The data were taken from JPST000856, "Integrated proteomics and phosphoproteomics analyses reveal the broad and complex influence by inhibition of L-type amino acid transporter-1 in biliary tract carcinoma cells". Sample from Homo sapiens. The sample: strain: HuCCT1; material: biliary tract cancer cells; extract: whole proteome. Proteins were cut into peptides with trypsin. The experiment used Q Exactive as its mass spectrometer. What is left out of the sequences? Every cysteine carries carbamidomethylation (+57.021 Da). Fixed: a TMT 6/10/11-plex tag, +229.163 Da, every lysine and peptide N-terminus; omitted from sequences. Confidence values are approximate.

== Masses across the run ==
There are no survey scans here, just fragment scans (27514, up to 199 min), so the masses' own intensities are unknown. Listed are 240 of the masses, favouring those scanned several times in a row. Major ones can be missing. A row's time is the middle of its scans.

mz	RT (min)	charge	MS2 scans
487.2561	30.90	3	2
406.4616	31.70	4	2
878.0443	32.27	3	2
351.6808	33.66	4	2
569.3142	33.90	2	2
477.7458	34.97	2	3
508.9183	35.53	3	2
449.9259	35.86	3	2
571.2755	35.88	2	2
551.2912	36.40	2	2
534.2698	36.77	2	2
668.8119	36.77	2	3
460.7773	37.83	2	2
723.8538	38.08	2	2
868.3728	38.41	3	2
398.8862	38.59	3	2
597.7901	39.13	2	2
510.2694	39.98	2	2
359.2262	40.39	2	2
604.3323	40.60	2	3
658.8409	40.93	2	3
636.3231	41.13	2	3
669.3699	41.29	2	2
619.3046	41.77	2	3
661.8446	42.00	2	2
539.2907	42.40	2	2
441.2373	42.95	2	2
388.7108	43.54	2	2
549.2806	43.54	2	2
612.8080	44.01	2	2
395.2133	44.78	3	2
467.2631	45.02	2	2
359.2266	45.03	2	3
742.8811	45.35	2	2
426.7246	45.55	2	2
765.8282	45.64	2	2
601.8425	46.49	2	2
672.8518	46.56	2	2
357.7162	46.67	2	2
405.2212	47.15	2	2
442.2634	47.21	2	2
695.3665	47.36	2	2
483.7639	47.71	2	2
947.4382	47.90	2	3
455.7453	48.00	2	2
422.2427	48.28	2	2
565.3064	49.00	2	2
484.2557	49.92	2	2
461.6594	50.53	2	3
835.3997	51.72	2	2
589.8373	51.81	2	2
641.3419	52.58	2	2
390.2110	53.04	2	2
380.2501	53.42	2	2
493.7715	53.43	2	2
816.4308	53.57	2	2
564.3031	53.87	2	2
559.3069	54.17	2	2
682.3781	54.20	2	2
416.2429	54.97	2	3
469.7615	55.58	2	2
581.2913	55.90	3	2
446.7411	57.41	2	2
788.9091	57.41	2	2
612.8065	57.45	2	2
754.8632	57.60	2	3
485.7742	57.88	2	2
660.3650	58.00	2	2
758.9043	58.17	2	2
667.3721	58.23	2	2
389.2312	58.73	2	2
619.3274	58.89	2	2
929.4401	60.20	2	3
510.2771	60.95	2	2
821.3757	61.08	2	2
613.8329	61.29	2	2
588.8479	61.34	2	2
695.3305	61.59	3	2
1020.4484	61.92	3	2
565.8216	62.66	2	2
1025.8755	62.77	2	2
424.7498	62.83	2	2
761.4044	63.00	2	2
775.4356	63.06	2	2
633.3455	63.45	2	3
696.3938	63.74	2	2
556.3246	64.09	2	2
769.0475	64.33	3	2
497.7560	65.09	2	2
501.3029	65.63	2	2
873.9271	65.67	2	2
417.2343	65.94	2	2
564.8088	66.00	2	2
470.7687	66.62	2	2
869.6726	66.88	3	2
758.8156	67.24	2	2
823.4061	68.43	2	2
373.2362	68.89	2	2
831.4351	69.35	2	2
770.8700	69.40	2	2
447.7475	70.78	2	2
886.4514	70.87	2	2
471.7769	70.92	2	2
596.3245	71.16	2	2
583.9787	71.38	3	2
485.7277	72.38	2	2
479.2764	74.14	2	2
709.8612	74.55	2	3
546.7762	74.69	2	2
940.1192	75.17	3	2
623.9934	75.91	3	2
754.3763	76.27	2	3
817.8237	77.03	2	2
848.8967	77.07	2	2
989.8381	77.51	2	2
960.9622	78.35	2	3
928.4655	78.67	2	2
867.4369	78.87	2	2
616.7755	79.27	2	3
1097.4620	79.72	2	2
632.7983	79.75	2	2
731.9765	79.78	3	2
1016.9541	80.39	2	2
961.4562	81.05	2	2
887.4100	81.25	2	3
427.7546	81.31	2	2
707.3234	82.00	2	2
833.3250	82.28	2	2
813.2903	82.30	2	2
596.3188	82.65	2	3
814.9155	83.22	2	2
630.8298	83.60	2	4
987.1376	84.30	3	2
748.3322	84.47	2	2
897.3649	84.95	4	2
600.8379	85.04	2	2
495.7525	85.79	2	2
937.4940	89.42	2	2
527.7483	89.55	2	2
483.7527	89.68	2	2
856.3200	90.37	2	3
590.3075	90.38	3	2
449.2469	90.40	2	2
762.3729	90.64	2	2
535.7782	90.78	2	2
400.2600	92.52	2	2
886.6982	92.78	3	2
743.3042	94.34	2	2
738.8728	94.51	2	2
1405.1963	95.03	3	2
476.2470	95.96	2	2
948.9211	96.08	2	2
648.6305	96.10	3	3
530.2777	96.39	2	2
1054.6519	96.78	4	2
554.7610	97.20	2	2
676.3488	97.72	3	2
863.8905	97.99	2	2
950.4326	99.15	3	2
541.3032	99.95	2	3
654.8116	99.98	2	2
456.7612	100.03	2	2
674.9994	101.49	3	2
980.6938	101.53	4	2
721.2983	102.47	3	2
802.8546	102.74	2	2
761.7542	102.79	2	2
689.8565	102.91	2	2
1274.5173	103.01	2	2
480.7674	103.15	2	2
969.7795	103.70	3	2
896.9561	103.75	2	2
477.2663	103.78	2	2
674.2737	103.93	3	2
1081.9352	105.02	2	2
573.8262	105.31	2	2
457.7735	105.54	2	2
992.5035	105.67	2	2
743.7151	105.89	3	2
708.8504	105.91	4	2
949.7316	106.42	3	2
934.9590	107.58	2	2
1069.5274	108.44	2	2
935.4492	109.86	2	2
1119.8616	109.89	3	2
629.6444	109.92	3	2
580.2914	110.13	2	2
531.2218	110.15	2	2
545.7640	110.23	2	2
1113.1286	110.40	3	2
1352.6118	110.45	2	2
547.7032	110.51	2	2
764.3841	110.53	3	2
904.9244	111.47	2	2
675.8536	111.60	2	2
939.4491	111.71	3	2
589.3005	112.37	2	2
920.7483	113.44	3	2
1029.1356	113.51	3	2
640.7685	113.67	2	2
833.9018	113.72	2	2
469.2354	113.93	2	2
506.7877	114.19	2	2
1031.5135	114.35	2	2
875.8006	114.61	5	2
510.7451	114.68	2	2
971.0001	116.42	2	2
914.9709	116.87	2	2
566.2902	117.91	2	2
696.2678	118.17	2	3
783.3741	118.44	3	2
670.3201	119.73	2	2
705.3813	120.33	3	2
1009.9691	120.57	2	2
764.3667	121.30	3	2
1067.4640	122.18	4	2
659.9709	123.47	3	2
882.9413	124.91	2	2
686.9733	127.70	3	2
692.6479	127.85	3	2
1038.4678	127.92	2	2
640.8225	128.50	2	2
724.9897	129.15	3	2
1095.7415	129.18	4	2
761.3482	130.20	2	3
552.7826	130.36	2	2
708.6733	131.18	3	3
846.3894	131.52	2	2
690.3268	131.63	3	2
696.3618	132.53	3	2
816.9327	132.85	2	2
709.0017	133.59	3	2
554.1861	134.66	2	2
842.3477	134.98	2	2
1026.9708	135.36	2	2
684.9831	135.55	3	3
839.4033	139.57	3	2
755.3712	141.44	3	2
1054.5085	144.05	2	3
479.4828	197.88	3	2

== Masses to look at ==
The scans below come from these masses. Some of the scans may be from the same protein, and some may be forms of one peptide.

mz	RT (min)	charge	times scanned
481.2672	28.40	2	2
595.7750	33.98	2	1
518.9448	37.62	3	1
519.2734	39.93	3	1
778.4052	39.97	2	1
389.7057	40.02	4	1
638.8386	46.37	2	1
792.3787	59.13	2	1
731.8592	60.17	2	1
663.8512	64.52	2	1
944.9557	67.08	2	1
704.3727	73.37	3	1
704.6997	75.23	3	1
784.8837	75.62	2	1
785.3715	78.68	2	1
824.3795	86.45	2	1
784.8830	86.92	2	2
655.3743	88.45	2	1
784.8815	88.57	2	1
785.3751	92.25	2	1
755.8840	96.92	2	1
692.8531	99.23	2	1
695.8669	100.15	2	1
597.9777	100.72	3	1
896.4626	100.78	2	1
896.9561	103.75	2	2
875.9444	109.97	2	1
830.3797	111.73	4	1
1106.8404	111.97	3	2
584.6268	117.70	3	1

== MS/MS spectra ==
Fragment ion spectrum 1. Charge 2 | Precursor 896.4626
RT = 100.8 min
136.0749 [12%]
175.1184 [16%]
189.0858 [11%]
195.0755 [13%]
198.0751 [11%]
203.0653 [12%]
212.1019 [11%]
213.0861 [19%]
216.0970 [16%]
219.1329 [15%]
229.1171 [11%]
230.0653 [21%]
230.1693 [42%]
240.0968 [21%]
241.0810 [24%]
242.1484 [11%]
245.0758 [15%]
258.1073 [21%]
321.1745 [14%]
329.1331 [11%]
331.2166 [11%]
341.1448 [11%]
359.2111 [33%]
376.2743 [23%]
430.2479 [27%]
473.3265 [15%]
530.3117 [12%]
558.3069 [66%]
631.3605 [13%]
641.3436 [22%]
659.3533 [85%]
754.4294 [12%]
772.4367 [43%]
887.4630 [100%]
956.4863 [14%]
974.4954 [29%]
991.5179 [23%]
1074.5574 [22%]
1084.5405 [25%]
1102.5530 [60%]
Assigned peaks: 219.1329: y2+ +SI; 359.2111: b1+ +E; 430.2479: b2+ +A; 558.3069: b3+ +Q; 659.3533: b4+ +T; 772.4367: b5+ +L; 887.4630: b6+ +D; 974.4954: b7+ +S; 1102.5530: b8+ +Q; 641.3436: b4-H2O+; 754.4294: b5-H2O+; 956.4863: b7-H2O+; 1084.5405: b8-H2O+; 331.2166: a1+; 530.3117: a3+; 631.3605: a4+; 1074.5574: a8+; 189.0858: TS internal; 203.0653: DS internal; 216.0970: SQ internal; 229.1171: LD internal; 240.0968: QE-H2O internal; 242.1484: QI internal; 258.1073: QE internal; 230.1693: tag ion
Likeliest peptide: EAQTLDSQIQETSI
Match confidence: 0.99

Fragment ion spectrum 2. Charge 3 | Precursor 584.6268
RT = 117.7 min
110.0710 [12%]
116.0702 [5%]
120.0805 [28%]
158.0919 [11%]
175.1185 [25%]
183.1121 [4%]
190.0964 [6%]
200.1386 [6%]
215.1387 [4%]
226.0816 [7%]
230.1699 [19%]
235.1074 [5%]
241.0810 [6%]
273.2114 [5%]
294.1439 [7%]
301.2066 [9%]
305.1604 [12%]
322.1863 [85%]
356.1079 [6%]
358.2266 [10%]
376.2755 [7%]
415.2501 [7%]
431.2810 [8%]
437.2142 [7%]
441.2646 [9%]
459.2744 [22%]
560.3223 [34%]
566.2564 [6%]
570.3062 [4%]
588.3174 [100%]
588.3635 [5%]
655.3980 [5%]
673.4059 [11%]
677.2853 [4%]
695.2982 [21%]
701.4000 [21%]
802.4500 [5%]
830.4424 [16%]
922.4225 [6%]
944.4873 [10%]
Assigned peaks: 175.1185: y1+ +R; 322.1863: y2+ +F; 437.2142: y3+ +D; 566.2564: y4+ +E; 695.2982: y5+ +E; 922.4225: y7+ +NI; 301.2066: b1+ +A; 358.2266: b2+ +G; 459.2744: b3+ +T; 588.3174: b4+ +Q[+0.9840]; 701.4000: b5+ +I; 830.4424: b6+ +E; 944.4873: b7+ +N; 158.0919: y1-NH3+; 305.1604: y2-NH3+; 677.2853: y5-H2O+; 441.2646: b3-H2O+; 570.3062: b4-H2O+; 273.2114: a1+; 431.2810: a3+; 560.3223: a4+; 673.4059: a5+; 802.4500: a6+; 120.0805: immonium F; 230.1699: tag ion
Likeliest peptide: AGTQ[+0.9840]IENIEEDFR
Match confidence: 0.99

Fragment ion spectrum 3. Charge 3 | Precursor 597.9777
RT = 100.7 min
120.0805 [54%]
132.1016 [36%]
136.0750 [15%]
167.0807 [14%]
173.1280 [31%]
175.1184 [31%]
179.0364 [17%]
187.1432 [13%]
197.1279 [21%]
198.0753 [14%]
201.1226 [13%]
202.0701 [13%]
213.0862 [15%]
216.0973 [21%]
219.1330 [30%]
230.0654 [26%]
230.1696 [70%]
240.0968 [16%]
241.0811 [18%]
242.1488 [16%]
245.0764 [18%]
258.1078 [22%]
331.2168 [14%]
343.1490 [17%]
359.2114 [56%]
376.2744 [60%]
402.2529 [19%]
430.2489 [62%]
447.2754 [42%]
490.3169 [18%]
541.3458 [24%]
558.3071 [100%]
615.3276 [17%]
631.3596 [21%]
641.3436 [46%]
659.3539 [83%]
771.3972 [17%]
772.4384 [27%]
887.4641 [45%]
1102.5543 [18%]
Same neutral mass as scan 1, at another charge and at about the same time. Shared peaks include scan 1's b1+, b2+, b3+, b4+, b5+, b6+, b8+ and y2+.
Assigned peaks: 132.1016: y1+ +I; 219.1330: y2+ +S; 359.2114: b1+ +E; 430.2489: b2+ +A; 558.3071: b3+ +Q; 659.3539: b4+ +T; 772.4384: b5+ +L; 887.4641: b6+ +D; 1102.5543: b8+ +SQ; 201.1226: y2-H2O+; 641.3436: b4-H2O+; 331.2168: a1+; 402.2529: a2+; 631.3596: a4+; 216.0973: SQ internal; 240.0968: QE-H2O internal; 242.1488: QI internal; 258.1078: QE internal; 230.1696: tag ion
Likeliest peptide: EAQTLDSQIQETSI
Match confidence: 0.99

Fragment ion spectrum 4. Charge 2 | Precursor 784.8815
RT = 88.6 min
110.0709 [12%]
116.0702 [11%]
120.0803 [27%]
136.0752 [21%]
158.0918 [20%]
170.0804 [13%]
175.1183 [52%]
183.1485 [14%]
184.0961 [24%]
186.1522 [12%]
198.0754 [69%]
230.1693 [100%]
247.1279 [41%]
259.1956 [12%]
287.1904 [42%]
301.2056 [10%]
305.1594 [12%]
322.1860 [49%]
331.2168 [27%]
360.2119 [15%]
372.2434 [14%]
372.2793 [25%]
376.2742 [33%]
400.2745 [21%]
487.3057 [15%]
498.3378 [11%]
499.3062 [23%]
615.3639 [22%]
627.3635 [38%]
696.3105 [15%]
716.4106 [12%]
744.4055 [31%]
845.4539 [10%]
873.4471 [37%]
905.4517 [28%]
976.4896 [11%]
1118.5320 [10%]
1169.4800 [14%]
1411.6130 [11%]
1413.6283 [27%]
Assigned peaks: 175.1183: y1+ +R; 322.1860: y2+ +F; 696.3105: y5+ +MNE; 1169.4800: y9+; 287.1904: b1+ +G; 400.2745: b2+ +I; 487.3057: b3+ +S; 615.3639: b4+ +Q; 744.4055: b5+ +E; 873.4471: b6+ +Q[+0.9840]; 1118.5320: b8+ +MN; 158.0918: y1-NH3+; 305.1594: y2-NH3+; 259.1956: a1+; 372.2793: a2+; 716.4106: a5+; 845.4539: a6+; 120.0803: immonium F; 230.1693: tag ion
Likeliest peptide: GISQEQ[+0.9840]MNEFR
Match confidence: 0.99

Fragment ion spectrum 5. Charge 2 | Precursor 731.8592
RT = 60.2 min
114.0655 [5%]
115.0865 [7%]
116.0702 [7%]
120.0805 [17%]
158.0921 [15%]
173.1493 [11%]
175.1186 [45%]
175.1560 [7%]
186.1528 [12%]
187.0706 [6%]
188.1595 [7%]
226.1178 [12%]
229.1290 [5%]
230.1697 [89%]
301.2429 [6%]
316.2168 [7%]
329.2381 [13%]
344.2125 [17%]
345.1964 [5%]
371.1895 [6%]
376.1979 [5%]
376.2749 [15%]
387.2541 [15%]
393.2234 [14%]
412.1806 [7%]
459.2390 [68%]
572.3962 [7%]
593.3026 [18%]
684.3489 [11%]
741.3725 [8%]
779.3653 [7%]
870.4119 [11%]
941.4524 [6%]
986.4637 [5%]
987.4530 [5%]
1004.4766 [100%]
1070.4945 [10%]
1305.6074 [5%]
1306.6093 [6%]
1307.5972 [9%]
Assigned peaks: 175.1186: y1+ +R; 393.2234: y3+ +FA; 593.3026: y5+ +AE; 779.3653: y7+ +GE; 1004.4766: y9+ +PQ; 344.2125: b1+ +N; 459.2390: b2+ +D; 684.3489: b4+ +PQ; 741.3725: b5+ +G; 870.4119: b6+ +E; 941.4524: b7+ +A; 1070.4945: b8+ +E; 158.0921: y1-NH3+; 229.1290: y2-NH3+; 376.1979: y3-NH3+; 986.4637: y9-H2O+; 987.4530: y9-NH3+; 316.2168: a1+; 187.0706: GE internal; 226.1178: PQ internal; 412.1806: PQGE internal; 120.0805: immonium F; 230.1697: tag ion
Likeliest peptide: NDPQGEAEFAR
Match confidence: 0.99

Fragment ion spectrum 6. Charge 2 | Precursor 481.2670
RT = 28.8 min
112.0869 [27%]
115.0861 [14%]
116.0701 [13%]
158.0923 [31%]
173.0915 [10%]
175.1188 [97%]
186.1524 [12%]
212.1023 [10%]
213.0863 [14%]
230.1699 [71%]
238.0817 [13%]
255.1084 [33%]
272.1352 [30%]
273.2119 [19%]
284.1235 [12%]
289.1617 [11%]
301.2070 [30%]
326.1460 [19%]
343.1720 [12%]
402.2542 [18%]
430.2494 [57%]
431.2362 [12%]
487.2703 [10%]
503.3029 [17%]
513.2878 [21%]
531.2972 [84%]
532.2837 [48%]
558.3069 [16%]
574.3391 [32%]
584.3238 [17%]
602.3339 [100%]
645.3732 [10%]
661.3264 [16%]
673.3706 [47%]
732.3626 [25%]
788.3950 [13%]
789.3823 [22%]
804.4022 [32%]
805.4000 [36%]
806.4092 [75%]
Assigned peaks: 175.1188: y1+ +R; 289.1617: y2+ +N; 431.2362: y4+ +AA; 532.2837: y5+ +T; 661.3264: y6+ +E; 301.2070: b1+ +A; 430.2494: b2+ +E; 531.2972: b3+ +T; 602.3339: b4+ +A; 673.3706: b5+ +A; 158.0923: y1-NH3+; 272.1352: y2-NH3+; 343.1720: y3-NH3+; 513.2878: b3-H2O+; 584.3238: b4-H2O+; 273.2119: a1+; 402.2542: a2+; 503.3029: a3+; 574.3391: a4+; 645.3732: a5+; 173.0915: TA internal; 112.0869: immonium R-NH3; 230.1699: tag ion
Likeliest peptide: AETAANR
Match confidence: 0.99

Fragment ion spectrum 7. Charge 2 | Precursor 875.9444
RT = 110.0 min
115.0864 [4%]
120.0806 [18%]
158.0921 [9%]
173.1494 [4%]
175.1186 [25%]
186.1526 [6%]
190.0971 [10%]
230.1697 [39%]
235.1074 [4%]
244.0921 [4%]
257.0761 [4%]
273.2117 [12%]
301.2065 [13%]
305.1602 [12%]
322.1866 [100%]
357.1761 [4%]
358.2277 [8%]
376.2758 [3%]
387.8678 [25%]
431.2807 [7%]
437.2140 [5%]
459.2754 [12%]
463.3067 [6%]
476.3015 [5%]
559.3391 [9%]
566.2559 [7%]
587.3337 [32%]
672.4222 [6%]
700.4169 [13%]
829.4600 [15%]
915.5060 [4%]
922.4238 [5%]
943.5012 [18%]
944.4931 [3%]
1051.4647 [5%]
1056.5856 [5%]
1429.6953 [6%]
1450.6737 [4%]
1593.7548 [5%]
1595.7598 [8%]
Against scan 2, the neutral mass is about 0.98 Da lighter. The peaks in common include that scan's b1+, b2+, b3+, y1+, y2+, y3+, y4+ and y7+. Shifted by that mass: scan 2's b4+ to 587.3337, b5+ to 700.4169, b6+ to 829.4600, b7+ to 943.5012.
Assigned peaks: 175.1186: y1+ +R; 322.1866: y2+ +F; 437.2140: y3+ +D; 566.2559: y4+ +E; 922.4238: y7+ +NIE; 1051.4647: y8+ +E; 1450.6737: y12+; 301.2065: b1+ +A; 358.2277: b2+ +G; 459.2754: b3+ +T; 587.3337: b4+ +Q; 700.4169: b5+ +I; 829.4600: b6+ +E; 943.5012: b7+ +N; 1056.5856: b8+ +I; 1429.6953: b11+ +EED; 158.0921: y1-NH3+; 305.1602: y2-NH3+; 273.2117: a1+; 431.2807: a3+; 559.3391: a4+; 672.4222: a5+; 915.5060: a7+; 244.0921: EN internal; 357.1761: IEN internal; 120.0806: immonium F; 230.1697: tag ion
Likeliest peptide: AGTQIENIEEDFR
Match confidence: 0.99

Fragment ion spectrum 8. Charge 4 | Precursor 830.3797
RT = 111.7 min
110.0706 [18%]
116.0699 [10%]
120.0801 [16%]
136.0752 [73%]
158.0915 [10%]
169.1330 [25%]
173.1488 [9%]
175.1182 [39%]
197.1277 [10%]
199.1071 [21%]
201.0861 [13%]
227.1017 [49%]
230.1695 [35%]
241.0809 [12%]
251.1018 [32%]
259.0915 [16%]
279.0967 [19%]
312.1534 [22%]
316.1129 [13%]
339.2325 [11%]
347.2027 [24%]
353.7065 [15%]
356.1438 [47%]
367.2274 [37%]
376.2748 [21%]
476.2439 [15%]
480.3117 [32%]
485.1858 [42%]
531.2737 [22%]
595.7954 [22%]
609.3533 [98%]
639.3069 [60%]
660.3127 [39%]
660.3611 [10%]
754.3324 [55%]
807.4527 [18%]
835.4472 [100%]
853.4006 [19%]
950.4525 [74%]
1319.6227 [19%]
Assigned peaks: 175.1182: y1+ +R; 347.2027: y3+ +AT; 476.2439: y4+ +E; 639.3069: y5+ +Y; 754.3324: y6+ +D; 853.4006: y7+ +V; 950.4525: y8+ +P; 367.2274: b1+ +H; 480.3117: b2+ +L; 609.3533: b3+ +E; 353.7065: b4++ +P; 835.4472: b5+ +E; 531.2737: b7++ +PE; 595.7954: b8++ +E; 1319.6227: b9+ +E; 660.3127: b9++; 158.0915: y1-NH3+; 339.2325: a1+; 807.4527: a5+; 169.1330: PV-CO internal; 197.1277: PV internal; 199.1071: EP-CO internal; 201.0861: AE internal; 227.1017: EP internal; 241.0809: EE-H2O internal; 251.1018: DY-CO internal; 259.0915: EE internal; 279.0967: DY internal; 312.1534: DPV internal; 316.1129: AED internal; 356.1438: EPE internal; 485.1858: EPEE internal; 110.0706: immonium H; 136.0752: immonium Y; 230.1695: tag ion
Likeliest peptide: HLEPEPEEEIIAEDYDDDPVDYEATR
Match confidence: 0.99

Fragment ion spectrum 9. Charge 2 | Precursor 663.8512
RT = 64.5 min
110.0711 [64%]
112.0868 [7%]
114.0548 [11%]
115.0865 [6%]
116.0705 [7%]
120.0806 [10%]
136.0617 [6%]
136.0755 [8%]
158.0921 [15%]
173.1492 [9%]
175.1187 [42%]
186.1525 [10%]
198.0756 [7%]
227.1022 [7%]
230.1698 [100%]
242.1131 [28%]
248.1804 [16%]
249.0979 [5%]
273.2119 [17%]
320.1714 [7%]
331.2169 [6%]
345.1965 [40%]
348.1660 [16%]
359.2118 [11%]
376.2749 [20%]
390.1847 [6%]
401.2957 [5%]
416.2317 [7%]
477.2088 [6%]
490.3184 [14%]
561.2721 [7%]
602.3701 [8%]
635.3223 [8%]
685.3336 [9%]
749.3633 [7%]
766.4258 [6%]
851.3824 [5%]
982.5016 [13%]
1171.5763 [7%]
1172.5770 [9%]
Assigned peaks: 376.2749: y1+ +K; 490.3184: y3+ +GG; 766.4258: y5+ +FE; 982.5016: y7+ +SE; 345.1965: b1+ +N[+0.9840]; 561.2721: b3+ +SE; 120.0806: immonium F; 230.1698: tag ion
Likeliest peptide: N[+0.9840]SEFEGGK
Match confidence: 0.98

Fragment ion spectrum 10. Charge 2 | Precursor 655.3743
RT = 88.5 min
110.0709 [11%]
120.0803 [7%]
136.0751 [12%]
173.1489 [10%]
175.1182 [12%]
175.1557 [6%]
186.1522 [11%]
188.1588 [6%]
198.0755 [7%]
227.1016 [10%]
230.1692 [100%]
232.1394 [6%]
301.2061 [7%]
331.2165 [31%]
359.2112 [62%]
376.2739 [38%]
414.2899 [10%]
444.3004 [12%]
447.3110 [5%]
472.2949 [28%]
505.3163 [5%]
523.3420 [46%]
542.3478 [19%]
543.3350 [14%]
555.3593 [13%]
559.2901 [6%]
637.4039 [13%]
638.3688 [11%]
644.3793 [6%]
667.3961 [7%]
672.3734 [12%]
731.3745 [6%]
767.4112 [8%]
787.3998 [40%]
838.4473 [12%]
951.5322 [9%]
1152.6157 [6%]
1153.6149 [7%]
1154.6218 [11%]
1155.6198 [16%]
Assigned peaks: 376.2739: y1+ +K; 523.3420: y2+ +F; 638.3688: y3+ +D; 767.4112: y4+ +Q[+0.9840]; 838.4473: y5+ +A; 951.5322: y6+ +I; 359.2112: b1+ +E; 472.2949: b2+ +I; 543.3350: b3+ +A; 672.3734: b4+ +Q[+0.9840]; 787.3998: b5+ +D; 331.2165: a1+; 444.3004: a2+; 644.3793: a4+; 120.0803: immonium F; 230.1692: tag ion
Likeliest peptide: EIAQ[+0.9840]DFK
Match confidence: 0.99

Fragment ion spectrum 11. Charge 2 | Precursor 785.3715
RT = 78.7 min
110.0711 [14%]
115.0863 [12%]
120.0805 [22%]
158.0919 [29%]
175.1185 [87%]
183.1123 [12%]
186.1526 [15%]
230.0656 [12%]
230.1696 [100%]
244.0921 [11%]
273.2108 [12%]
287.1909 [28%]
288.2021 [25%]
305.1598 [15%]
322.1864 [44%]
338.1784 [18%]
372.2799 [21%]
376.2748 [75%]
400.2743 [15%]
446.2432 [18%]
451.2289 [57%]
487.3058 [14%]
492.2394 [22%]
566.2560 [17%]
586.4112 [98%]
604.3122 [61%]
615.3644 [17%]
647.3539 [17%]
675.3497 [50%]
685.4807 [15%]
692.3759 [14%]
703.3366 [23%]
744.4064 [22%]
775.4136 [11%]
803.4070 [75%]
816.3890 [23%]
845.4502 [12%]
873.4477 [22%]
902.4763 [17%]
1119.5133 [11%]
Relative to scan 4, the neutral mass is about 0.98 Da heavier. Recurring here: that scan's b1+, b2+, b3+, b4+, b5+, b6+, y1+ and y2+. Moved by the same mass: scan 4's b8+ to 1119.5133.
Assigned peaks: 175.1185: y1+ +R; 322.1864: y2+ +F; 451.2289: y3+ +E; 566.2560: y4+ +N[+0.9840]; 287.1909: b1+ +G; 400.2743: b2+ +I; 487.3058: b3+ +S; 615.3644: b4+ +Q; 744.4064: b5+ +E; 873.4477: b6+ +Q[+0.9840]; 1119.5133: b8+ +MN[+0.9840]; 158.0919: y1-NH3+; 305.1598: y2-NH3+; 372.2799: a2+; 845.4502: a6+; 120.0805: immonium F; 230.1696: tag ion
Likeliest peptide: GISQEQ[+0.9840]MN[+0.9840]EFR
Match confidence: 0.99

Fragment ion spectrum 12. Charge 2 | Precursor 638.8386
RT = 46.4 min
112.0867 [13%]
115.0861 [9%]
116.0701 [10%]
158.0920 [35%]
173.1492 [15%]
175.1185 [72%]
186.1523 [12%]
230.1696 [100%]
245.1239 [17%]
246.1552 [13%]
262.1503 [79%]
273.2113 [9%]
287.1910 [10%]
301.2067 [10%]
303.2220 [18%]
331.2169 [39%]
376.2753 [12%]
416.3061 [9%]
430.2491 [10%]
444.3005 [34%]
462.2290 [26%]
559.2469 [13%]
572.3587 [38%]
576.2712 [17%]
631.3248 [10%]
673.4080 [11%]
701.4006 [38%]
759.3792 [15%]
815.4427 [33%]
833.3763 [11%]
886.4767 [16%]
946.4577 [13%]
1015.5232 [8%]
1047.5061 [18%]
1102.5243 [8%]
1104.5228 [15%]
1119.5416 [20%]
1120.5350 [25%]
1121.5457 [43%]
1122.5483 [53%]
Assigned peaks: 175.1185: y1+ +R; 262.1503: y2+ +S; 462.2290: y4+ +AE; 576.2712: y5+ +N; 833.3763: y7+ +QQ[+0.9840]; 946.4577: y8+ +L; 331.2169: b1+ +T; 444.3005: b2+ +L; 572.3587: b3+ +Q; 701.4006: b4+ +Q[+0.9840]; 815.4427: b5+ +N; 886.4767: b6+ +A; 1015.5232: b7+ +E; 158.0920: y1-NH3+; 245.1239: y2-NH3+; 559.2469: y5-NH3+; 303.2220: a1+; 416.3061: a2+; 673.4080: a4+; 112.0867: immonium R-NH3; 230.1696: tag ion
Likeliest peptide: TLQQ[+0.9840]NAESR
Match confidence: 0.98

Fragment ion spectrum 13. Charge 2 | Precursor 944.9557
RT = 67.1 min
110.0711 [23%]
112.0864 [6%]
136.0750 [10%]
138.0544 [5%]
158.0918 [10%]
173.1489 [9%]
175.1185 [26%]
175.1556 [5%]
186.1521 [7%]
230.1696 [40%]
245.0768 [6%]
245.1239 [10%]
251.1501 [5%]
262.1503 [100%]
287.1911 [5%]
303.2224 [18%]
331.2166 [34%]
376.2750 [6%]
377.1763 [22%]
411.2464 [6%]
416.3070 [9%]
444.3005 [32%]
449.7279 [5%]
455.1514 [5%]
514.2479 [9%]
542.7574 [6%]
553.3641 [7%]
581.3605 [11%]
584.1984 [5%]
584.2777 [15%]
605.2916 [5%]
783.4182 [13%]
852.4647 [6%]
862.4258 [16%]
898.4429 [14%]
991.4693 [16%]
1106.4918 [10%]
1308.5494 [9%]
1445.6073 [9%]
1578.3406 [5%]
Assigned peaks: 175.1185: y1+ +R; 262.1503: y2+ +S; 377.1763: y3+ +D; 605.2916: y5+ +LD; 862.4258: y8+ +GTV; 991.4693: y9+ +E; 1106.4918: y10+ +D; 1308.5494: y12+ +SD; 1445.6073: y13+ +H; 331.2166: b1+ +T; 444.3005: b2+ +L; 581.3605: b3+ +H; 783.4182: b5+ +SD; 898.4429: b6+ +D; 514.2479: b7++ +E; 542.7574: b8++ +G; 158.0918: y1-NH3+; 245.1239: y2-NH3+; 584.2777: b9-H2O++; 303.2224: a1+; 416.3070: a2+; 553.3641: a3+; 245.0768: DE internal; 251.1501: LH internal; 455.1514: HSDD internal; 110.0711: immonium H; 112.0864: immonium R-NH3; 230.1696: tag ion
Likeliest peptide: TLHSDDEGTVLDDSR
Match confidence: 0.99

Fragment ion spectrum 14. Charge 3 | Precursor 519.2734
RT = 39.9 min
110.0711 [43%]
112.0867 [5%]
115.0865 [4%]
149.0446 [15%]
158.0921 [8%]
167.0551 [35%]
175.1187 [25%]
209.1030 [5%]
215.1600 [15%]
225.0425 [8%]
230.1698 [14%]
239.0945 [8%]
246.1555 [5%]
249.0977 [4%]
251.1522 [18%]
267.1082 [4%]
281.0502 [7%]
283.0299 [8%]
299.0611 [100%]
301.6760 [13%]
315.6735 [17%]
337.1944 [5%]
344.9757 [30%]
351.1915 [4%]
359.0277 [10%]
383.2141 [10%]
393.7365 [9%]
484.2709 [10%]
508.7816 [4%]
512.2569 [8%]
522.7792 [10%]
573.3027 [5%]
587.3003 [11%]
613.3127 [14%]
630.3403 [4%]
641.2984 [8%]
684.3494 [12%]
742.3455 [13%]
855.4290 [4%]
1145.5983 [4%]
Assigned peaks: 175.1187: y1+ +R; 246.1555: y2+ +A; 383.2141: y3+ +H; 512.2569: y4+ +E; 641.2984: y5+ +E; 742.3455: y6+ +T; 855.4290: y7+ +L; 251.1522: b2++ +RD; 630.3403: b3+ +Q[+0.9840]; 315.6735: b3++; 351.1915: b4++ +A; 522.7792: b7++ +LTE; 587.3003: b8++ +E; 158.0921: y1-NH3+; 484.2709: b2-NH3+; 613.3127: b3-NH3+; 684.3494: b4-NH3+; 209.1030: HA internal; 249.0977: EH-H2O internal; 267.1082: EH internal; 110.0711: immonium H; 112.0867: immonium R-NH3; 230.1698: tag ion
Likeliest peptide: RDQ[+0.9840]ALTEEHAR
Match confidence: 0.99

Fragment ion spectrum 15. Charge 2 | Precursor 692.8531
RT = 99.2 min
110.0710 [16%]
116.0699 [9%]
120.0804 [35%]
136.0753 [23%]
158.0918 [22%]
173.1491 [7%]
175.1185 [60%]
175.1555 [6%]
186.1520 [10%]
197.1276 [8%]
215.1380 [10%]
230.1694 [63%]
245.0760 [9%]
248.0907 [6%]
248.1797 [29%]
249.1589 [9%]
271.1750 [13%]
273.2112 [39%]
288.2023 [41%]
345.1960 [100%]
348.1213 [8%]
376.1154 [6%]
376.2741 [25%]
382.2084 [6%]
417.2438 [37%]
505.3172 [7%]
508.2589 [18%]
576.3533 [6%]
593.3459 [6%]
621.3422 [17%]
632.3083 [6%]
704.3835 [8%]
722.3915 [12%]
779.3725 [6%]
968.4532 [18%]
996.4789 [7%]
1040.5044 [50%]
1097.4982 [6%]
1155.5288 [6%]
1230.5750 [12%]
Assigned peaks: 175.1185: y1+ +R; 288.2023: y2+ +L; 417.2438: y3+ +E; 1040.5044: y8+; 345.1960: b1+ +N[+0.9840]; 508.2589: b2+ +Y; 621.3422: b3+ +I; 722.3915: b4+ +T; 968.4532: b6+ +MD; 1097.4982: b7+ +E; 158.0918: y1-NH3+; 271.1750: y2-NH3+; 704.3835: b4-H2O+; 593.3459: a3+; 197.1276: IT-H2O internal; 215.1380: IT internal; 245.0760: DE internal; 348.1213: TMD internal; 376.1154: MDE internal; 136.0753: immonium Y; 230.1694: tag ion
Likeliest peptide: N[+0.9840]YITMDELR
Match confidence: 0.99

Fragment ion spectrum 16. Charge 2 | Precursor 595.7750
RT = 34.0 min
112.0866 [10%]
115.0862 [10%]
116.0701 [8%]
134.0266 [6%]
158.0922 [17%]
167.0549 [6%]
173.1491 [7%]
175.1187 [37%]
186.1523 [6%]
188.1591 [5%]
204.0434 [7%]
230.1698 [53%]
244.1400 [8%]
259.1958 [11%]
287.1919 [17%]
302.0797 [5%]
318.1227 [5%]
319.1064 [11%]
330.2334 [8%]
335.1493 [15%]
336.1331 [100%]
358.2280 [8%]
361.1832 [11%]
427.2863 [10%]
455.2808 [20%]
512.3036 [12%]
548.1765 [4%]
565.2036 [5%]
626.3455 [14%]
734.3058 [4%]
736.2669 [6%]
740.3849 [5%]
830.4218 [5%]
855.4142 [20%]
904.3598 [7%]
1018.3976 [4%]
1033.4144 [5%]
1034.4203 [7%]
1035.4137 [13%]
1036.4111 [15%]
Assigned peaks: 175.1187: y1+ +R; 335.1493: y2+ +C; 565.2036: y4+ +N[+0.9840]D; 736.2669: y6+ +GN; 904.3598: y8+ +PA; 287.1919: b1+ +G; 455.2808: b3+ +PA; 512.3036: b4+ +G; 626.3455: b5+ +N; 158.0922: y1-NH3+; 318.1227: y2-NH3+; 548.1765: y4-NH3+; 259.1958: a1+; 427.2863: a3+; 112.0866: immonium R-NH3; 230.1698: tag ion
Likeliest peptide: GPAGNN[+0.9840]DCR
Match confidence: 0.85
Could also be: GPAGNNDCR[+0.9840] [0.05]
The site of the modification is ambiguous.

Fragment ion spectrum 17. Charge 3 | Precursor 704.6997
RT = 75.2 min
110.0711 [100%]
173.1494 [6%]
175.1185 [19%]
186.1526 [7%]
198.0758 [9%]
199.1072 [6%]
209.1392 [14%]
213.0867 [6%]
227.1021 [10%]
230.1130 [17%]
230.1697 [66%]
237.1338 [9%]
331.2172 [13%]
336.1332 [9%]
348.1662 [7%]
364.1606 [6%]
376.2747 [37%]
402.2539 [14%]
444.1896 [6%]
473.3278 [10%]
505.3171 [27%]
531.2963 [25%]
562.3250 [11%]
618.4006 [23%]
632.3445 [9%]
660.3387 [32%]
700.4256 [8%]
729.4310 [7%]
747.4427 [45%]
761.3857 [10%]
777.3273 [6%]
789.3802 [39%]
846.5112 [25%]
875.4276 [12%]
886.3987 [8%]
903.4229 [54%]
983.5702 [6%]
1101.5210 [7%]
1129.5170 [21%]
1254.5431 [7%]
Assigned peaks: 376.2747: y1+ +K; 505.3171: y2+ +Q[+0.9840]; 618.4006: y3+ +I; 747.4427: y4+ +E; 846.5112: y5+ +V; 983.5702: y6+ +H; 331.2172: b1+ +T; 402.2539: b2+ +A; 531.2963: b3+ +E; 660.3387: b4+ +E; 789.3802: b5+ +E; 903.4229: b6+ +N; 1129.5170: b8+ +PE; 729.4310: y4-H2O+; 886.3987: b6-NH3+; 632.3445: a4+; 761.3857: a5+; 875.4276: a6+; 1101.5210: a8+; 199.1072: PE-CO internal; 209.1392: HV-CO internal; 227.1021: PE internal; 237.1338: HV internal; 364.1606: PEH internal; 110.0711: immonium H; 230.1697: tag ion
Likeliest peptide: TAEEENPEHVEIQ[+0.9840]K
Match confidence: 0.99

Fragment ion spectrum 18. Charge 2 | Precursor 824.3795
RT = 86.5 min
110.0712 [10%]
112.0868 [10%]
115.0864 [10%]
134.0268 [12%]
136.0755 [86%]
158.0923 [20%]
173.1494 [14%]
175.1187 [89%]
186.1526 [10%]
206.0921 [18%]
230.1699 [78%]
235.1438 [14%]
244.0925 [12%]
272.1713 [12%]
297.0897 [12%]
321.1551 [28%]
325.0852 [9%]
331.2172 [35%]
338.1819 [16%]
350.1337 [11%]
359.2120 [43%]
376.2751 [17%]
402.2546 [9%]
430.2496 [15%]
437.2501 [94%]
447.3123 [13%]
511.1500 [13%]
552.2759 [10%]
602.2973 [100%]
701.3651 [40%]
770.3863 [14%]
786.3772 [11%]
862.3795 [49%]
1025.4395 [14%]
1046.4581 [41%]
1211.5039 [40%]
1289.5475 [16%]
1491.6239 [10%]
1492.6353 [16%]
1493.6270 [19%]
Assigned peaks: none made
Likeliest peptide: no confident match

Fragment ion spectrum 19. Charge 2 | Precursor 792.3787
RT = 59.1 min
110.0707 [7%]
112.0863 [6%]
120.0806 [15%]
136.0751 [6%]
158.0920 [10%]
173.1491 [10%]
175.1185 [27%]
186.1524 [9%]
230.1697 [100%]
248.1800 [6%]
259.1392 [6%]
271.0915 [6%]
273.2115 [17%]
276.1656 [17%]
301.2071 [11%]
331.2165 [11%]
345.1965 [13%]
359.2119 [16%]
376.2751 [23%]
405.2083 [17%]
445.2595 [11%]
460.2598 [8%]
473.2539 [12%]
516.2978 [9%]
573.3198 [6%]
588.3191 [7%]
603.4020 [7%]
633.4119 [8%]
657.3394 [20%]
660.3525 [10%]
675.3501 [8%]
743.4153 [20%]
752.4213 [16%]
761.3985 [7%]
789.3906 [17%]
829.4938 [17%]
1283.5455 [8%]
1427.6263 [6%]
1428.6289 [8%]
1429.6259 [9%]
Assigned peaks: 175.1185: y1+ +R; 276.1656: y2+ +T; 405.2083: y3+ +Q[+0.9840]; 1283.5455: y12+; 301.2071: b1+ +A; 445.2595: b3+ +SG; 516.2978: b4+ +A; 573.3198: b5+ +G; 660.3525: b6+ +S; 789.3906: b7+ +E; 158.0920: y1-NH3+; 259.1392: y2-NH3+; 273.2115: a1+; 761.3985: a7+; 112.0863: immonium R-NH3; 120.0806: immonium F; 230.1697: tag ion
Likeliest peptide: ASGAGSEFQDQ[+0.9840]TR
Match confidence: 0.99

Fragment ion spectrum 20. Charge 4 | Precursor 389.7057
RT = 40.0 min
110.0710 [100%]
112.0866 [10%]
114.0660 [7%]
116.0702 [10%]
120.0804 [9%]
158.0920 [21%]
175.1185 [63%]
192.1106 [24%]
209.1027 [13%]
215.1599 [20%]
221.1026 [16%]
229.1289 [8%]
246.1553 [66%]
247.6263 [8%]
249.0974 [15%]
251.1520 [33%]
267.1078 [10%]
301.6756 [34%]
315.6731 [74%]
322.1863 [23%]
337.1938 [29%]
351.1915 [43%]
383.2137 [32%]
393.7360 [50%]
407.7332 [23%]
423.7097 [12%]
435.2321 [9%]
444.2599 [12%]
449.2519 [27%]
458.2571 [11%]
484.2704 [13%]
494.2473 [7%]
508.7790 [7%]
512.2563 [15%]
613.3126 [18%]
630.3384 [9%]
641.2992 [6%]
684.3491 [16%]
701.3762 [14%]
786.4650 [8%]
Same neutral mass as scan 14, at another charge and at about the same time. Shared peaks include scan 14's b3+, b3++, b4++, y1+, y2+, y3+, y4+ and y5+.
Assigned peaks: 175.1185: y1+ +R; 246.1553: y2+ +A; 383.2137: y3+ +H; 192.1106: y3++; 512.2563: y4+ +E; 641.2992: y5+ +E; 251.1520: b2++ +RD; 630.3384: b3+ +Q[+0.9840]; 315.6731: b3++; 701.3762: b4+ +A; 351.1915: b4++; 407.7332: b5++ +L; 458.2571: b6++ +T; 158.0920: y1-NH3+; 229.1289: y2-NH3+; 494.2473: y4-H2O+; 247.6263: y4-H2O++; 484.2704: b2-NH3+; 613.3126: b3-NH3+; 684.3491: b4-NH3+; 449.2519: b6-H2O++; 209.1027: HA internal; 249.0974: EH-H2O internal; 267.1078: EH internal; 110.0710: immonium H; 112.0866: immonium R-NH3
Likeliest peptide: RDQ[+0.9840]ALTEEHAR
Match confidence: 0.99

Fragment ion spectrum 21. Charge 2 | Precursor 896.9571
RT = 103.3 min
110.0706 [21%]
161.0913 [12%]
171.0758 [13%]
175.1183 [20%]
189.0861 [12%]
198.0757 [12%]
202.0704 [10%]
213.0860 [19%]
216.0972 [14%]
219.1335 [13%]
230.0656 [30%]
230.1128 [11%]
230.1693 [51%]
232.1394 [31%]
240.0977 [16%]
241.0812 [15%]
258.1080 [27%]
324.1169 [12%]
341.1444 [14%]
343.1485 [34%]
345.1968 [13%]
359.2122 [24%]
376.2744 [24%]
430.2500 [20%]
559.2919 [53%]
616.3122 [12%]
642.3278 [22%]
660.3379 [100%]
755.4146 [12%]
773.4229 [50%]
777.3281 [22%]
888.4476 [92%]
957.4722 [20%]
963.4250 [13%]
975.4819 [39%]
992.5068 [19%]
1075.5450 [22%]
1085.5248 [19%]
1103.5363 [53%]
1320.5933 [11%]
Relative to scan 3, this peptide measures about 0.99 Da heavier. Shared peaks include that scan's b1+, b2+ and y2+. Shifted by that mass: that scan's b3+ to 559.2919, b4+ to 660.3379, b5+ to 773.4229, b6+ to 888.4476, b8+ to 1103.5363.
Assigned peaks: 219.1335: y2+ +SI; 359.2122: b1+ +E; 430.2500: b2+ +A; 559.2919: b3+ +Q[+0.9840]; 660.3379: b4+ +T; 773.4229: b5+ +L; 888.4476: b6+ +D; 975.4819: b7+ +S; 1103.5363: b8+ +Q; 642.3278: b4-H2O+; 755.4146: b5-H2O+; 957.4722: b7-H2O+; 1085.5248: b8-H2O+; 1075.5450: a8+; 161.0913: TS-CO internal; 171.0758: TS-H2O internal; 189.0861: TS internal; 216.0972: SQ internal; 230.1128: QE-CO internal; 240.0977: QE-H2O internal; 258.1080: QE internal; 230.1693: tag ion
Likeliest peptide: EAQ[+0.9840]TLDSQIQETSI
Match confidence: 0.99

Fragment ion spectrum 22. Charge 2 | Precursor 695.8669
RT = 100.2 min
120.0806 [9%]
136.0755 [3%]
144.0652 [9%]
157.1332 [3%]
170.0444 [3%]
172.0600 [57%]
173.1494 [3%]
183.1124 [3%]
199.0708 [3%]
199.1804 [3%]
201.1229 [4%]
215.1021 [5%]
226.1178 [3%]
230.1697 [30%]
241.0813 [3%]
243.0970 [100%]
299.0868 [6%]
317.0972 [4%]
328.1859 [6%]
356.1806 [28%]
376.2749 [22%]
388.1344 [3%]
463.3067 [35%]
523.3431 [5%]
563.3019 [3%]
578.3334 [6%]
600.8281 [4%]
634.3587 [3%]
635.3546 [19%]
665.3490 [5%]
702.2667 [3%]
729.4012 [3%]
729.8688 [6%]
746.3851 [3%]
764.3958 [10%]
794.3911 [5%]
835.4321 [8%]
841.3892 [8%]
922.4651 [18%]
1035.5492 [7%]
Assigned peaks: none made
Likeliest peptide: no peptide assigned

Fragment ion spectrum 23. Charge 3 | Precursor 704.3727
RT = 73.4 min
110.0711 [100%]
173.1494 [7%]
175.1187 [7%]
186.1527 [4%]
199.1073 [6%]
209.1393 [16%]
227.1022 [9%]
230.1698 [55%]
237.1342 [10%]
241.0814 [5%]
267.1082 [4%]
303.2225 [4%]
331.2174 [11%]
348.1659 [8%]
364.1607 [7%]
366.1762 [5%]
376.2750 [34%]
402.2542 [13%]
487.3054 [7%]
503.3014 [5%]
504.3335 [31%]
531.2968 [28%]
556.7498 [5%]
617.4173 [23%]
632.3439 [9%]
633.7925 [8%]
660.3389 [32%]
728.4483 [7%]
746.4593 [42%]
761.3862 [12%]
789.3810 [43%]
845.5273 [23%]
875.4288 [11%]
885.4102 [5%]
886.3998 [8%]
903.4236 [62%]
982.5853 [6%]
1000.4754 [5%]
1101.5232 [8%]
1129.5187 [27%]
Compared with scan 17, the neutral mass is about 0.98 Da lighter. The peaks in common include scan 17's b1+, b2+, b3+, b4+, b5+, b6+, b8+ and y1+. Shifted by that mass: that scan's y2+ to 504.3335, y3+ to 617.4173, y4+ to 746.4593, y5+ to 845.5273, y6+ to 982.5853.
Assigned peaks: 376.2750: y1+ +K; 504.3335: y2+ +Q; 617.4173: y3+ +I; 746.4593: y4+ +E; 845.5273: y5+ +V; 982.5853: y6+ +H; 331.2174: b1+ +T; 402.2542: b2+ +A; 531.2968: b3+ +E; 660.3389: b4+ +E; 789.3810: b5+ +E; 903.4236: b6+ +N; 1000.4754: b7+ +P; 1129.5187: b8+ +E; 633.7925: b9++ +H; 487.3054: y2-NH3+; 728.4483: y4-H2O+; 885.4102: b6-H2O+; 886.3998: b6-NH3+; 303.2225: a1+; 503.3014: a3+; 632.3439: a4+; 761.3862: a5+; 875.4288: a6+; 1101.5232: a8+; 199.1073: PE-CO internal; 209.1393: HV-CO internal; 227.1022: PE internal; 237.1342: HV internal; 267.1082: EH internal; 348.1659: EHV-H2O internal; 364.1607: PEH internal; 366.1762: EHV internal; 110.0711: immonium H; 230.1698: tag ion
Likeliest peptide: TAEEENPEHVEIQK
Match confidence: 0.99

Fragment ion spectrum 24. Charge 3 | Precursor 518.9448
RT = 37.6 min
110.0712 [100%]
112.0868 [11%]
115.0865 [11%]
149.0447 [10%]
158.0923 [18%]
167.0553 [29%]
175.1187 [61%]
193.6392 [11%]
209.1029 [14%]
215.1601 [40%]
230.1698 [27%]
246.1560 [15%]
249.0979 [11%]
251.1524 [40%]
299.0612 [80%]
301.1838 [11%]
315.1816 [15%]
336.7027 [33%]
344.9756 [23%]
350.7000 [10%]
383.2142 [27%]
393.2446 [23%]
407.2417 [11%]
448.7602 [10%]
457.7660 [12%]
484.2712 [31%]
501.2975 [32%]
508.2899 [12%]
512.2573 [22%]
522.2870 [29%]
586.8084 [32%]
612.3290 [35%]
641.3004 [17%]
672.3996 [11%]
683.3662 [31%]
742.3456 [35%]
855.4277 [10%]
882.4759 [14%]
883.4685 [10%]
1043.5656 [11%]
Relative to scan 20, the neutral mass is about 0.98 Da lighter. Recurring here: scan 20's b2++, y1+, y2+, y3+, y4+ and y5+. Shifted by that mass, divided by the ion's charge: that scan's b3++ to 315.1816, b4++ to 350.7000, b5++ to 407.2417, b6++ to 457.7660.
Assigned peaks: 175.1187: y1+ +R; 246.1560: y2+ +A; 383.2142: y3+ +H; 512.2573: y4+ +E; 641.3004: y5+ +E; 742.3456: y6+ +T; 855.4277: y7+ +L; 193.6392: b1++ +R; 501.2975: b2+ +D; 251.1524: b2++; 315.1816: b3++ +Q; 350.7000: b4++ +A; 407.2417: b5++ +L; 457.7660: b6++ +T; 1043.5656: b7+ +E; 522.2870: b7++; 586.8084: b8++ +E; 158.0923: y1-NH3+; 484.2712: b2-NH3+; 612.3290: b3-NH3+; 683.3662: b4-NH3+; 448.7602: b6-H2O++; 209.1029: HA internal; 110.0712: immonium H; 112.0868: immonium R-NH3; 230.1698: tag ion
Likeliest peptide: RDQALTEEHAR
Match confidence: 0.99

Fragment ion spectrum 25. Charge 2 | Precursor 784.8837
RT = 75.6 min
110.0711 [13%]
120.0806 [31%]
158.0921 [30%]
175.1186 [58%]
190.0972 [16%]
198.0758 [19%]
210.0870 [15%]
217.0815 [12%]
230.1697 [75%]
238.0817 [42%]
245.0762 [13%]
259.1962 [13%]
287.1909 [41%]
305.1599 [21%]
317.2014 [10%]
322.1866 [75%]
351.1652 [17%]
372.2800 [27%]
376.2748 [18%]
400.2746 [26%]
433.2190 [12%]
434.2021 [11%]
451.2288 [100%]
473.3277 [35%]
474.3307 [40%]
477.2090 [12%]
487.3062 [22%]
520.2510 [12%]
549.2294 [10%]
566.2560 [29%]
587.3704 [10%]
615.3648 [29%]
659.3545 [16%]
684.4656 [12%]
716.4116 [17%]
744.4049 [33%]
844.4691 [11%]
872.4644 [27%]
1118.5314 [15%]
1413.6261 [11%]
Same precursor as scan 4, but 13 min earlier. A modification may sit on another residue here, which would move the fragments between the two sites. Shared peaks include scan 4's b1+, b2+, b3+, b4+, b5+, b8+, y1+ and y2+.
Assigned peaks: 175.1186: y1+ +R; 322.1866: y2+ +F; 451.2288: y3+ +E; 566.2560: y4+ +N[+0.9840]; 287.1909: b1+ +G; 400.2746: b2+ +I; 487.3062: b3+ +S; 615.3648: b4+ +Q; 744.4049: b5+ +E; 872.4644: b6+ +Q; 1118.5314: b8+ +MN[+0.9840]; 158.0921: y1-NH3+; 305.1599: y2-NH3+; 433.2190: y3-H2O+; 434.2021: y3-NH3+; 549.2294: y4-NH3+; 259.1962: a1+; 372.2800: a2+; 587.3704: a4+; 716.4116: a5+; 844.4691: a6+; 217.0815: N[+0.9840]E-CO internal; 245.0762: N[+0.9840]E internal; 120.0806: immonium F; 230.1697: tag ion
Likeliest peptide: GISQEQMN[+0.9840]EFR
Match confidence: 0.99

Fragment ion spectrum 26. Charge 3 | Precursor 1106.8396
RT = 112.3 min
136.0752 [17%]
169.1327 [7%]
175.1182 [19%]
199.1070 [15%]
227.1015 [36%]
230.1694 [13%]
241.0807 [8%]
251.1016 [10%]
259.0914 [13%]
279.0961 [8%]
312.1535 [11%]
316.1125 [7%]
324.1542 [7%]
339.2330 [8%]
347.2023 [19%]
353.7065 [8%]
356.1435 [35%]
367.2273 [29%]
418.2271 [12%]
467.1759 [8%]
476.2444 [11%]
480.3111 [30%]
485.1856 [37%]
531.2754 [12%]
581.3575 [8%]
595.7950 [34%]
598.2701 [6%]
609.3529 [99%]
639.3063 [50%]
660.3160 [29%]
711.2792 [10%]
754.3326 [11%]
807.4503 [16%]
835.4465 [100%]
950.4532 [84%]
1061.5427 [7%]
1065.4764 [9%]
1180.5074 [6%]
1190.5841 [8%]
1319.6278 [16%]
The same neutral mass as scan 8, at another charge. Shared peaks include that scan's b9+, b9++, y1+, y3+, y4+, y5+, y6+ and y8+.
Assigned peaks: 175.1182: y1+ +R; 347.2023: y3+ +AT; 476.2444: y4+ +E; 639.3063: y5+ +Y; 754.3326: y6+ +D; 950.4532: y8+ +PV; 1065.4764: y9+ +D; 1180.5074: y10+ +D; 367.2273: b1+ +H; 480.3111: b2+ +L; 609.3529: b3+ +E; 353.7065: b4++ +P; 835.4465: b5+ +E; 418.2271: b5++; 1061.5427: b7+ +PE; 531.2754: b7++; 1190.5841: b8+ +E; 595.7950: b8++; 1319.6278: b9+ +E; 660.3160: b9++; 339.2330: a1+; 581.3575: a3+; 807.4503: a5+; 199.1070: EP-CO internal; 227.1015: EP internal; 241.0807: EE-H2O internal; 251.1016: DY-CO internal; 259.0914: EE internal; 279.0961: DY internal; 312.1535: DPV internal; 316.1125: AED internal; 324.1542: PEP internal; 356.1435: EPE internal; 485.1856: EPEE internal; 598.2701: PEEEI internal; 711.2792: PEPEEE internal; 136.0752: immonium Y; 230.1694: tag ion
Likeliest peptide: HLEPEPEEEIIAEDYDDDPVDYEATR
Match confidence: 0.99

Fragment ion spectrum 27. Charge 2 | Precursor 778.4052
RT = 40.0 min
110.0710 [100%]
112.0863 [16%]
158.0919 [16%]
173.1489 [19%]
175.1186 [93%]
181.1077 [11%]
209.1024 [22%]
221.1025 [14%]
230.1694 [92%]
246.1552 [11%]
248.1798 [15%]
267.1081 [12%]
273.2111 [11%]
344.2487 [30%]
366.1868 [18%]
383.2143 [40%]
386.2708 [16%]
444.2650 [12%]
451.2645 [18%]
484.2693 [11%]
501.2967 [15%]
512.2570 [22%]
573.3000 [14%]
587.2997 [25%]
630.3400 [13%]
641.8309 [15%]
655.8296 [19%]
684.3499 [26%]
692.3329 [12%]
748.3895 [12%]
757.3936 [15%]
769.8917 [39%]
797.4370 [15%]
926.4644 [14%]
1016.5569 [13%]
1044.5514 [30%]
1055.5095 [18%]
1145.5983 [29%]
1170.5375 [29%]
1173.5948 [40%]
Same neutral mass as scan 20, at another charge and at about the same time. The peaks in common include scan 20's b3+, y1+, y2+, y3+ and y4+.
Assigned peaks: 175.1186: y1+ +R; 246.1552: y2+ +A; 383.2143: y3+ +H; 512.2570: y4+ +E; 926.4644: y8+; 1055.5095: y9+ +Q[+0.9840]; 1170.5375: y10+ +D; 386.2708: b1+ +R; 501.2967: b2+ +D; 630.3400: b3+ +Q[+0.9840]; 1044.5514: b7+; 1173.5948: b8+ +E; 587.2997: b8++; 655.8296: b9++ +H; 158.0919: y1-NH3+; 366.1868: y3-NH3+; 484.2693: b2-NH3+; 684.3499: b4-NH3+; 797.4370: b5-NH3+; 1016.5569: a7+; 1145.5983: a8+; 769.8917: prec-NH3++; 181.1077: HA-CO internal; 209.1024: HA internal; 267.1081: EH internal; 110.0710: immonium H; 112.0863: immonium R-NH3; 230.1694: tag ion
Likeliest peptide: RDQ[+0.9840]ALTEEHAR
Match confidence: 0.99

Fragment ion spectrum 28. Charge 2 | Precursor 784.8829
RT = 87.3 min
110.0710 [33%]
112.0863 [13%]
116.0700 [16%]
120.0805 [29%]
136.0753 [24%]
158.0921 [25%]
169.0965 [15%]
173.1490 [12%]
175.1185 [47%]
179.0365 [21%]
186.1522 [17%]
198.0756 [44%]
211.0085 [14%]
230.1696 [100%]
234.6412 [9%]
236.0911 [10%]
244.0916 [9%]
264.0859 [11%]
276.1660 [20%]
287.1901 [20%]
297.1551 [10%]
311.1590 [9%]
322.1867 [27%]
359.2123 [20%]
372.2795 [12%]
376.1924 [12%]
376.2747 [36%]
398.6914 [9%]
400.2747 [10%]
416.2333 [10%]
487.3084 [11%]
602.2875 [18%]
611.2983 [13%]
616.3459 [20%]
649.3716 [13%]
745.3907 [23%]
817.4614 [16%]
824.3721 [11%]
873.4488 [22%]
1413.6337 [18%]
Same precursor as scan 25, but 12 min later. A modification may sit on another residue here, which would move the fragments between the two sites. Recurring here: scan 25's b1+, b2+, b3+, y1+ and y2+.
Assigned peaks: 175.1185: y1+ +R; 322.1867: y2+ +F; 824.3721: y6+; 287.1901: b1+ +G; 400.2747: b2+ +I; 487.3084: b3+ +S; 616.3459: b4+ +Q[+0.9840]; 745.3907: b5+ +E; 873.4488: b6+ +Q; 158.0921: y1-NH3+; 372.2795: a2+; 112.0863: immonium R-NH3; 120.0805: immonium F; 230.1696: tag ion
Likeliest peptide: GISQ[+0.9840]EQMNEFR
Match confidence: 0.99

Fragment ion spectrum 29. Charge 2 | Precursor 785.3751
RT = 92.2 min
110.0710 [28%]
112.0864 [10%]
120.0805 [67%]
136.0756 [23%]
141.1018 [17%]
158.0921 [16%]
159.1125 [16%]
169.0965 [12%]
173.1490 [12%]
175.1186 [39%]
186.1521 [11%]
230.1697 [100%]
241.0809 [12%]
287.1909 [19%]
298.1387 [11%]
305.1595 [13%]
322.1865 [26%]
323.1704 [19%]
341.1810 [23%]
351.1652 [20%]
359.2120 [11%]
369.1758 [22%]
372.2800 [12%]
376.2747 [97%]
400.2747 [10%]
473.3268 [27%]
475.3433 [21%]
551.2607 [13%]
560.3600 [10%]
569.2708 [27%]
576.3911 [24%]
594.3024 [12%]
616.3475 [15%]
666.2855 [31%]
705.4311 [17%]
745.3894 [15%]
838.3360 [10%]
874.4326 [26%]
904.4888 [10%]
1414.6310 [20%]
Same precursor as scan 11, but 14 min later. A modification may sit on another residue here, which would move the fragments between the two sites. Shared peaks include scan 11's b1+, b2+, y1+ and y2+.
Assigned peaks: 175.1186: y1+ +R; 322.1865: y2+ +F; 287.1909: b1+ +G; 400.2747: b2+ +I; 616.3475: b4+ +SQ[+0.9840]; 745.3894: b5+ +E; 874.4326: b6+ +Q[+0.9840]; 158.0921: y1-NH3+; 305.1595: y2-NH3+; 372.2800: a2+; 112.0864: immonium R-NH3; 120.0805: immonium F; 230.1697: tag ion
Likeliest peptide: GISQ[+0.9840]EQ[+0.9840]MNEFR
Match confidence: 0.95

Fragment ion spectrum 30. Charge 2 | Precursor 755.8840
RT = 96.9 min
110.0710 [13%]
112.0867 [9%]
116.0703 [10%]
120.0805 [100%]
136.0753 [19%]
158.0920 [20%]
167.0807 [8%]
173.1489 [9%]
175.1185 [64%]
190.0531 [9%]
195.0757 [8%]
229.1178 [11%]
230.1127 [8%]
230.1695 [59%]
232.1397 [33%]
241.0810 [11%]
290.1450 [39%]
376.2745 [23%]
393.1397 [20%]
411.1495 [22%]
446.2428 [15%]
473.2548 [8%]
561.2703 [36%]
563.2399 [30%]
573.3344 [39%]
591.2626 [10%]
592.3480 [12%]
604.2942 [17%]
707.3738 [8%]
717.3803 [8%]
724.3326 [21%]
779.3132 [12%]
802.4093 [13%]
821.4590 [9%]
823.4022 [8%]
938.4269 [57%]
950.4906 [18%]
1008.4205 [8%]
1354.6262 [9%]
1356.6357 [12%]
Assigned peaks: 175.1185: y1+ +R; 232.1397: y2+ +G; 573.3344: y5+ +IVQ[+0.9840]; 950.4906: y8+ +YVD; 446.2428: b2+ +SE; 561.2703: b3+ +D; 724.3326: b4+ +Y; 823.4022: b5+ +V; 938.4269: b6+ +D; 158.0920: y1-NH3+; 112.0867: immonium R-NH3; 136.0753: immonium Y; 230.1695: tag ion
Likeliest peptide: SEDYVDIVQ[+0.9840]GR
Match confidence: 0.98

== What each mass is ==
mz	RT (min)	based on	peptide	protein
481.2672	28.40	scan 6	AETAANR	ACTN1 (or a close relative)
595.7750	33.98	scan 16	GPAGNN[+0.9840]DCR (site uncertain)	SRSF1
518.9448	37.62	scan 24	RDQALTEEHAR	ACTN1
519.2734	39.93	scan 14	RDQ[+0.9840]ALTEEHAR	ACTN1
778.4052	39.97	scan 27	RDQ[+0.9840]ALTEEHAR	ACTN1
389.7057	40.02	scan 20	RDQ[+0.9840]ALTEEHAR	ACTN1
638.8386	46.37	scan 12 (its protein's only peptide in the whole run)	TLQQ[+0.9840]NAESR	BAG2 (rests on one peptide)
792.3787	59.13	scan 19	ASGAGSEFQDQ[+0.9840]TR	NOM1
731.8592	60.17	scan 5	NDPQGEAEFAR	ACTN1
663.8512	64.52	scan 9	N[+0.9840]SEFEGGK	NUP88
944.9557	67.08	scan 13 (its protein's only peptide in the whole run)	TLHSDDEGTVLDDSR	AIP (rests on one peptide)
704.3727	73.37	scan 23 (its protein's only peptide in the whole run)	TAEEENPEHVEIQK	MPHOSPH10 (rests on one peptide)
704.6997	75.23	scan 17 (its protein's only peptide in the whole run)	TAEEENPEHVEIQ[+0.9840]K	MPHOSPH10 (rests on one peptide)
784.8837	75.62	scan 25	GISQEQMN[+0.9840]EFR	ACTN1
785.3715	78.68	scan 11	GISQEQ[+0.9840]MN[+0.9840]EFR	ACTN1
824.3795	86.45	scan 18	not assigned	-
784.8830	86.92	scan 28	GISQ[+0.9840]EQMNEFR	ACTN1
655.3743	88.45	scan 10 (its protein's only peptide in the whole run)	EIAQ[+0.9840]DFK	H3C15 (or a close relative) (rests on one peptide)
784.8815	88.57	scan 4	GISQEQ[+0.9840]MNEFR	ACTN1
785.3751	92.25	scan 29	GISQ[+0.9840]EQ[+0.9840]MNEFR	ACTN1
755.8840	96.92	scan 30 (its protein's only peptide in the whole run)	SEDYVDIVQ[+0.9840]GR	PLOD1 (rests on one peptide)
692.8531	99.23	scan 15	N[+0.9840]YITMDELR	ACTN1
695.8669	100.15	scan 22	not assigned	-
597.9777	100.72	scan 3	EAQTLDSQIQETSI	MAP4
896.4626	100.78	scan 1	EAQTLDSQIQETSI	MAP4
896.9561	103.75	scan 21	EAQ[+0.9840]TLDSQIQETSI	MAP4
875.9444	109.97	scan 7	AGTQIENIEEDFR	ACTN1 (or a close relative)
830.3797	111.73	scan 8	HLEPEPEEEIIAEDYDDDPVDYEATR	PQBP1
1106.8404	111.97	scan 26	HLEPEPEEEIIAEDYDDDPVDYEATR	PQBP1
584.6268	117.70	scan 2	AGTQ[+0.9840]IENIEEDFR	ACTN1 (or a close relative)

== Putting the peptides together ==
- Scans 2, 4, 5, 6, 7, 11, 14, 15, 20, 24, 25, 27, 28 and 29: 6 peptides of Alpha-actinin-1 (ACTN1, P12814). These scans cover residues 48-60, 255-261, 614-624, 742-752, 784-794 and 841-849 of its 892 residues. 2 of the peptides could also come from a close relative.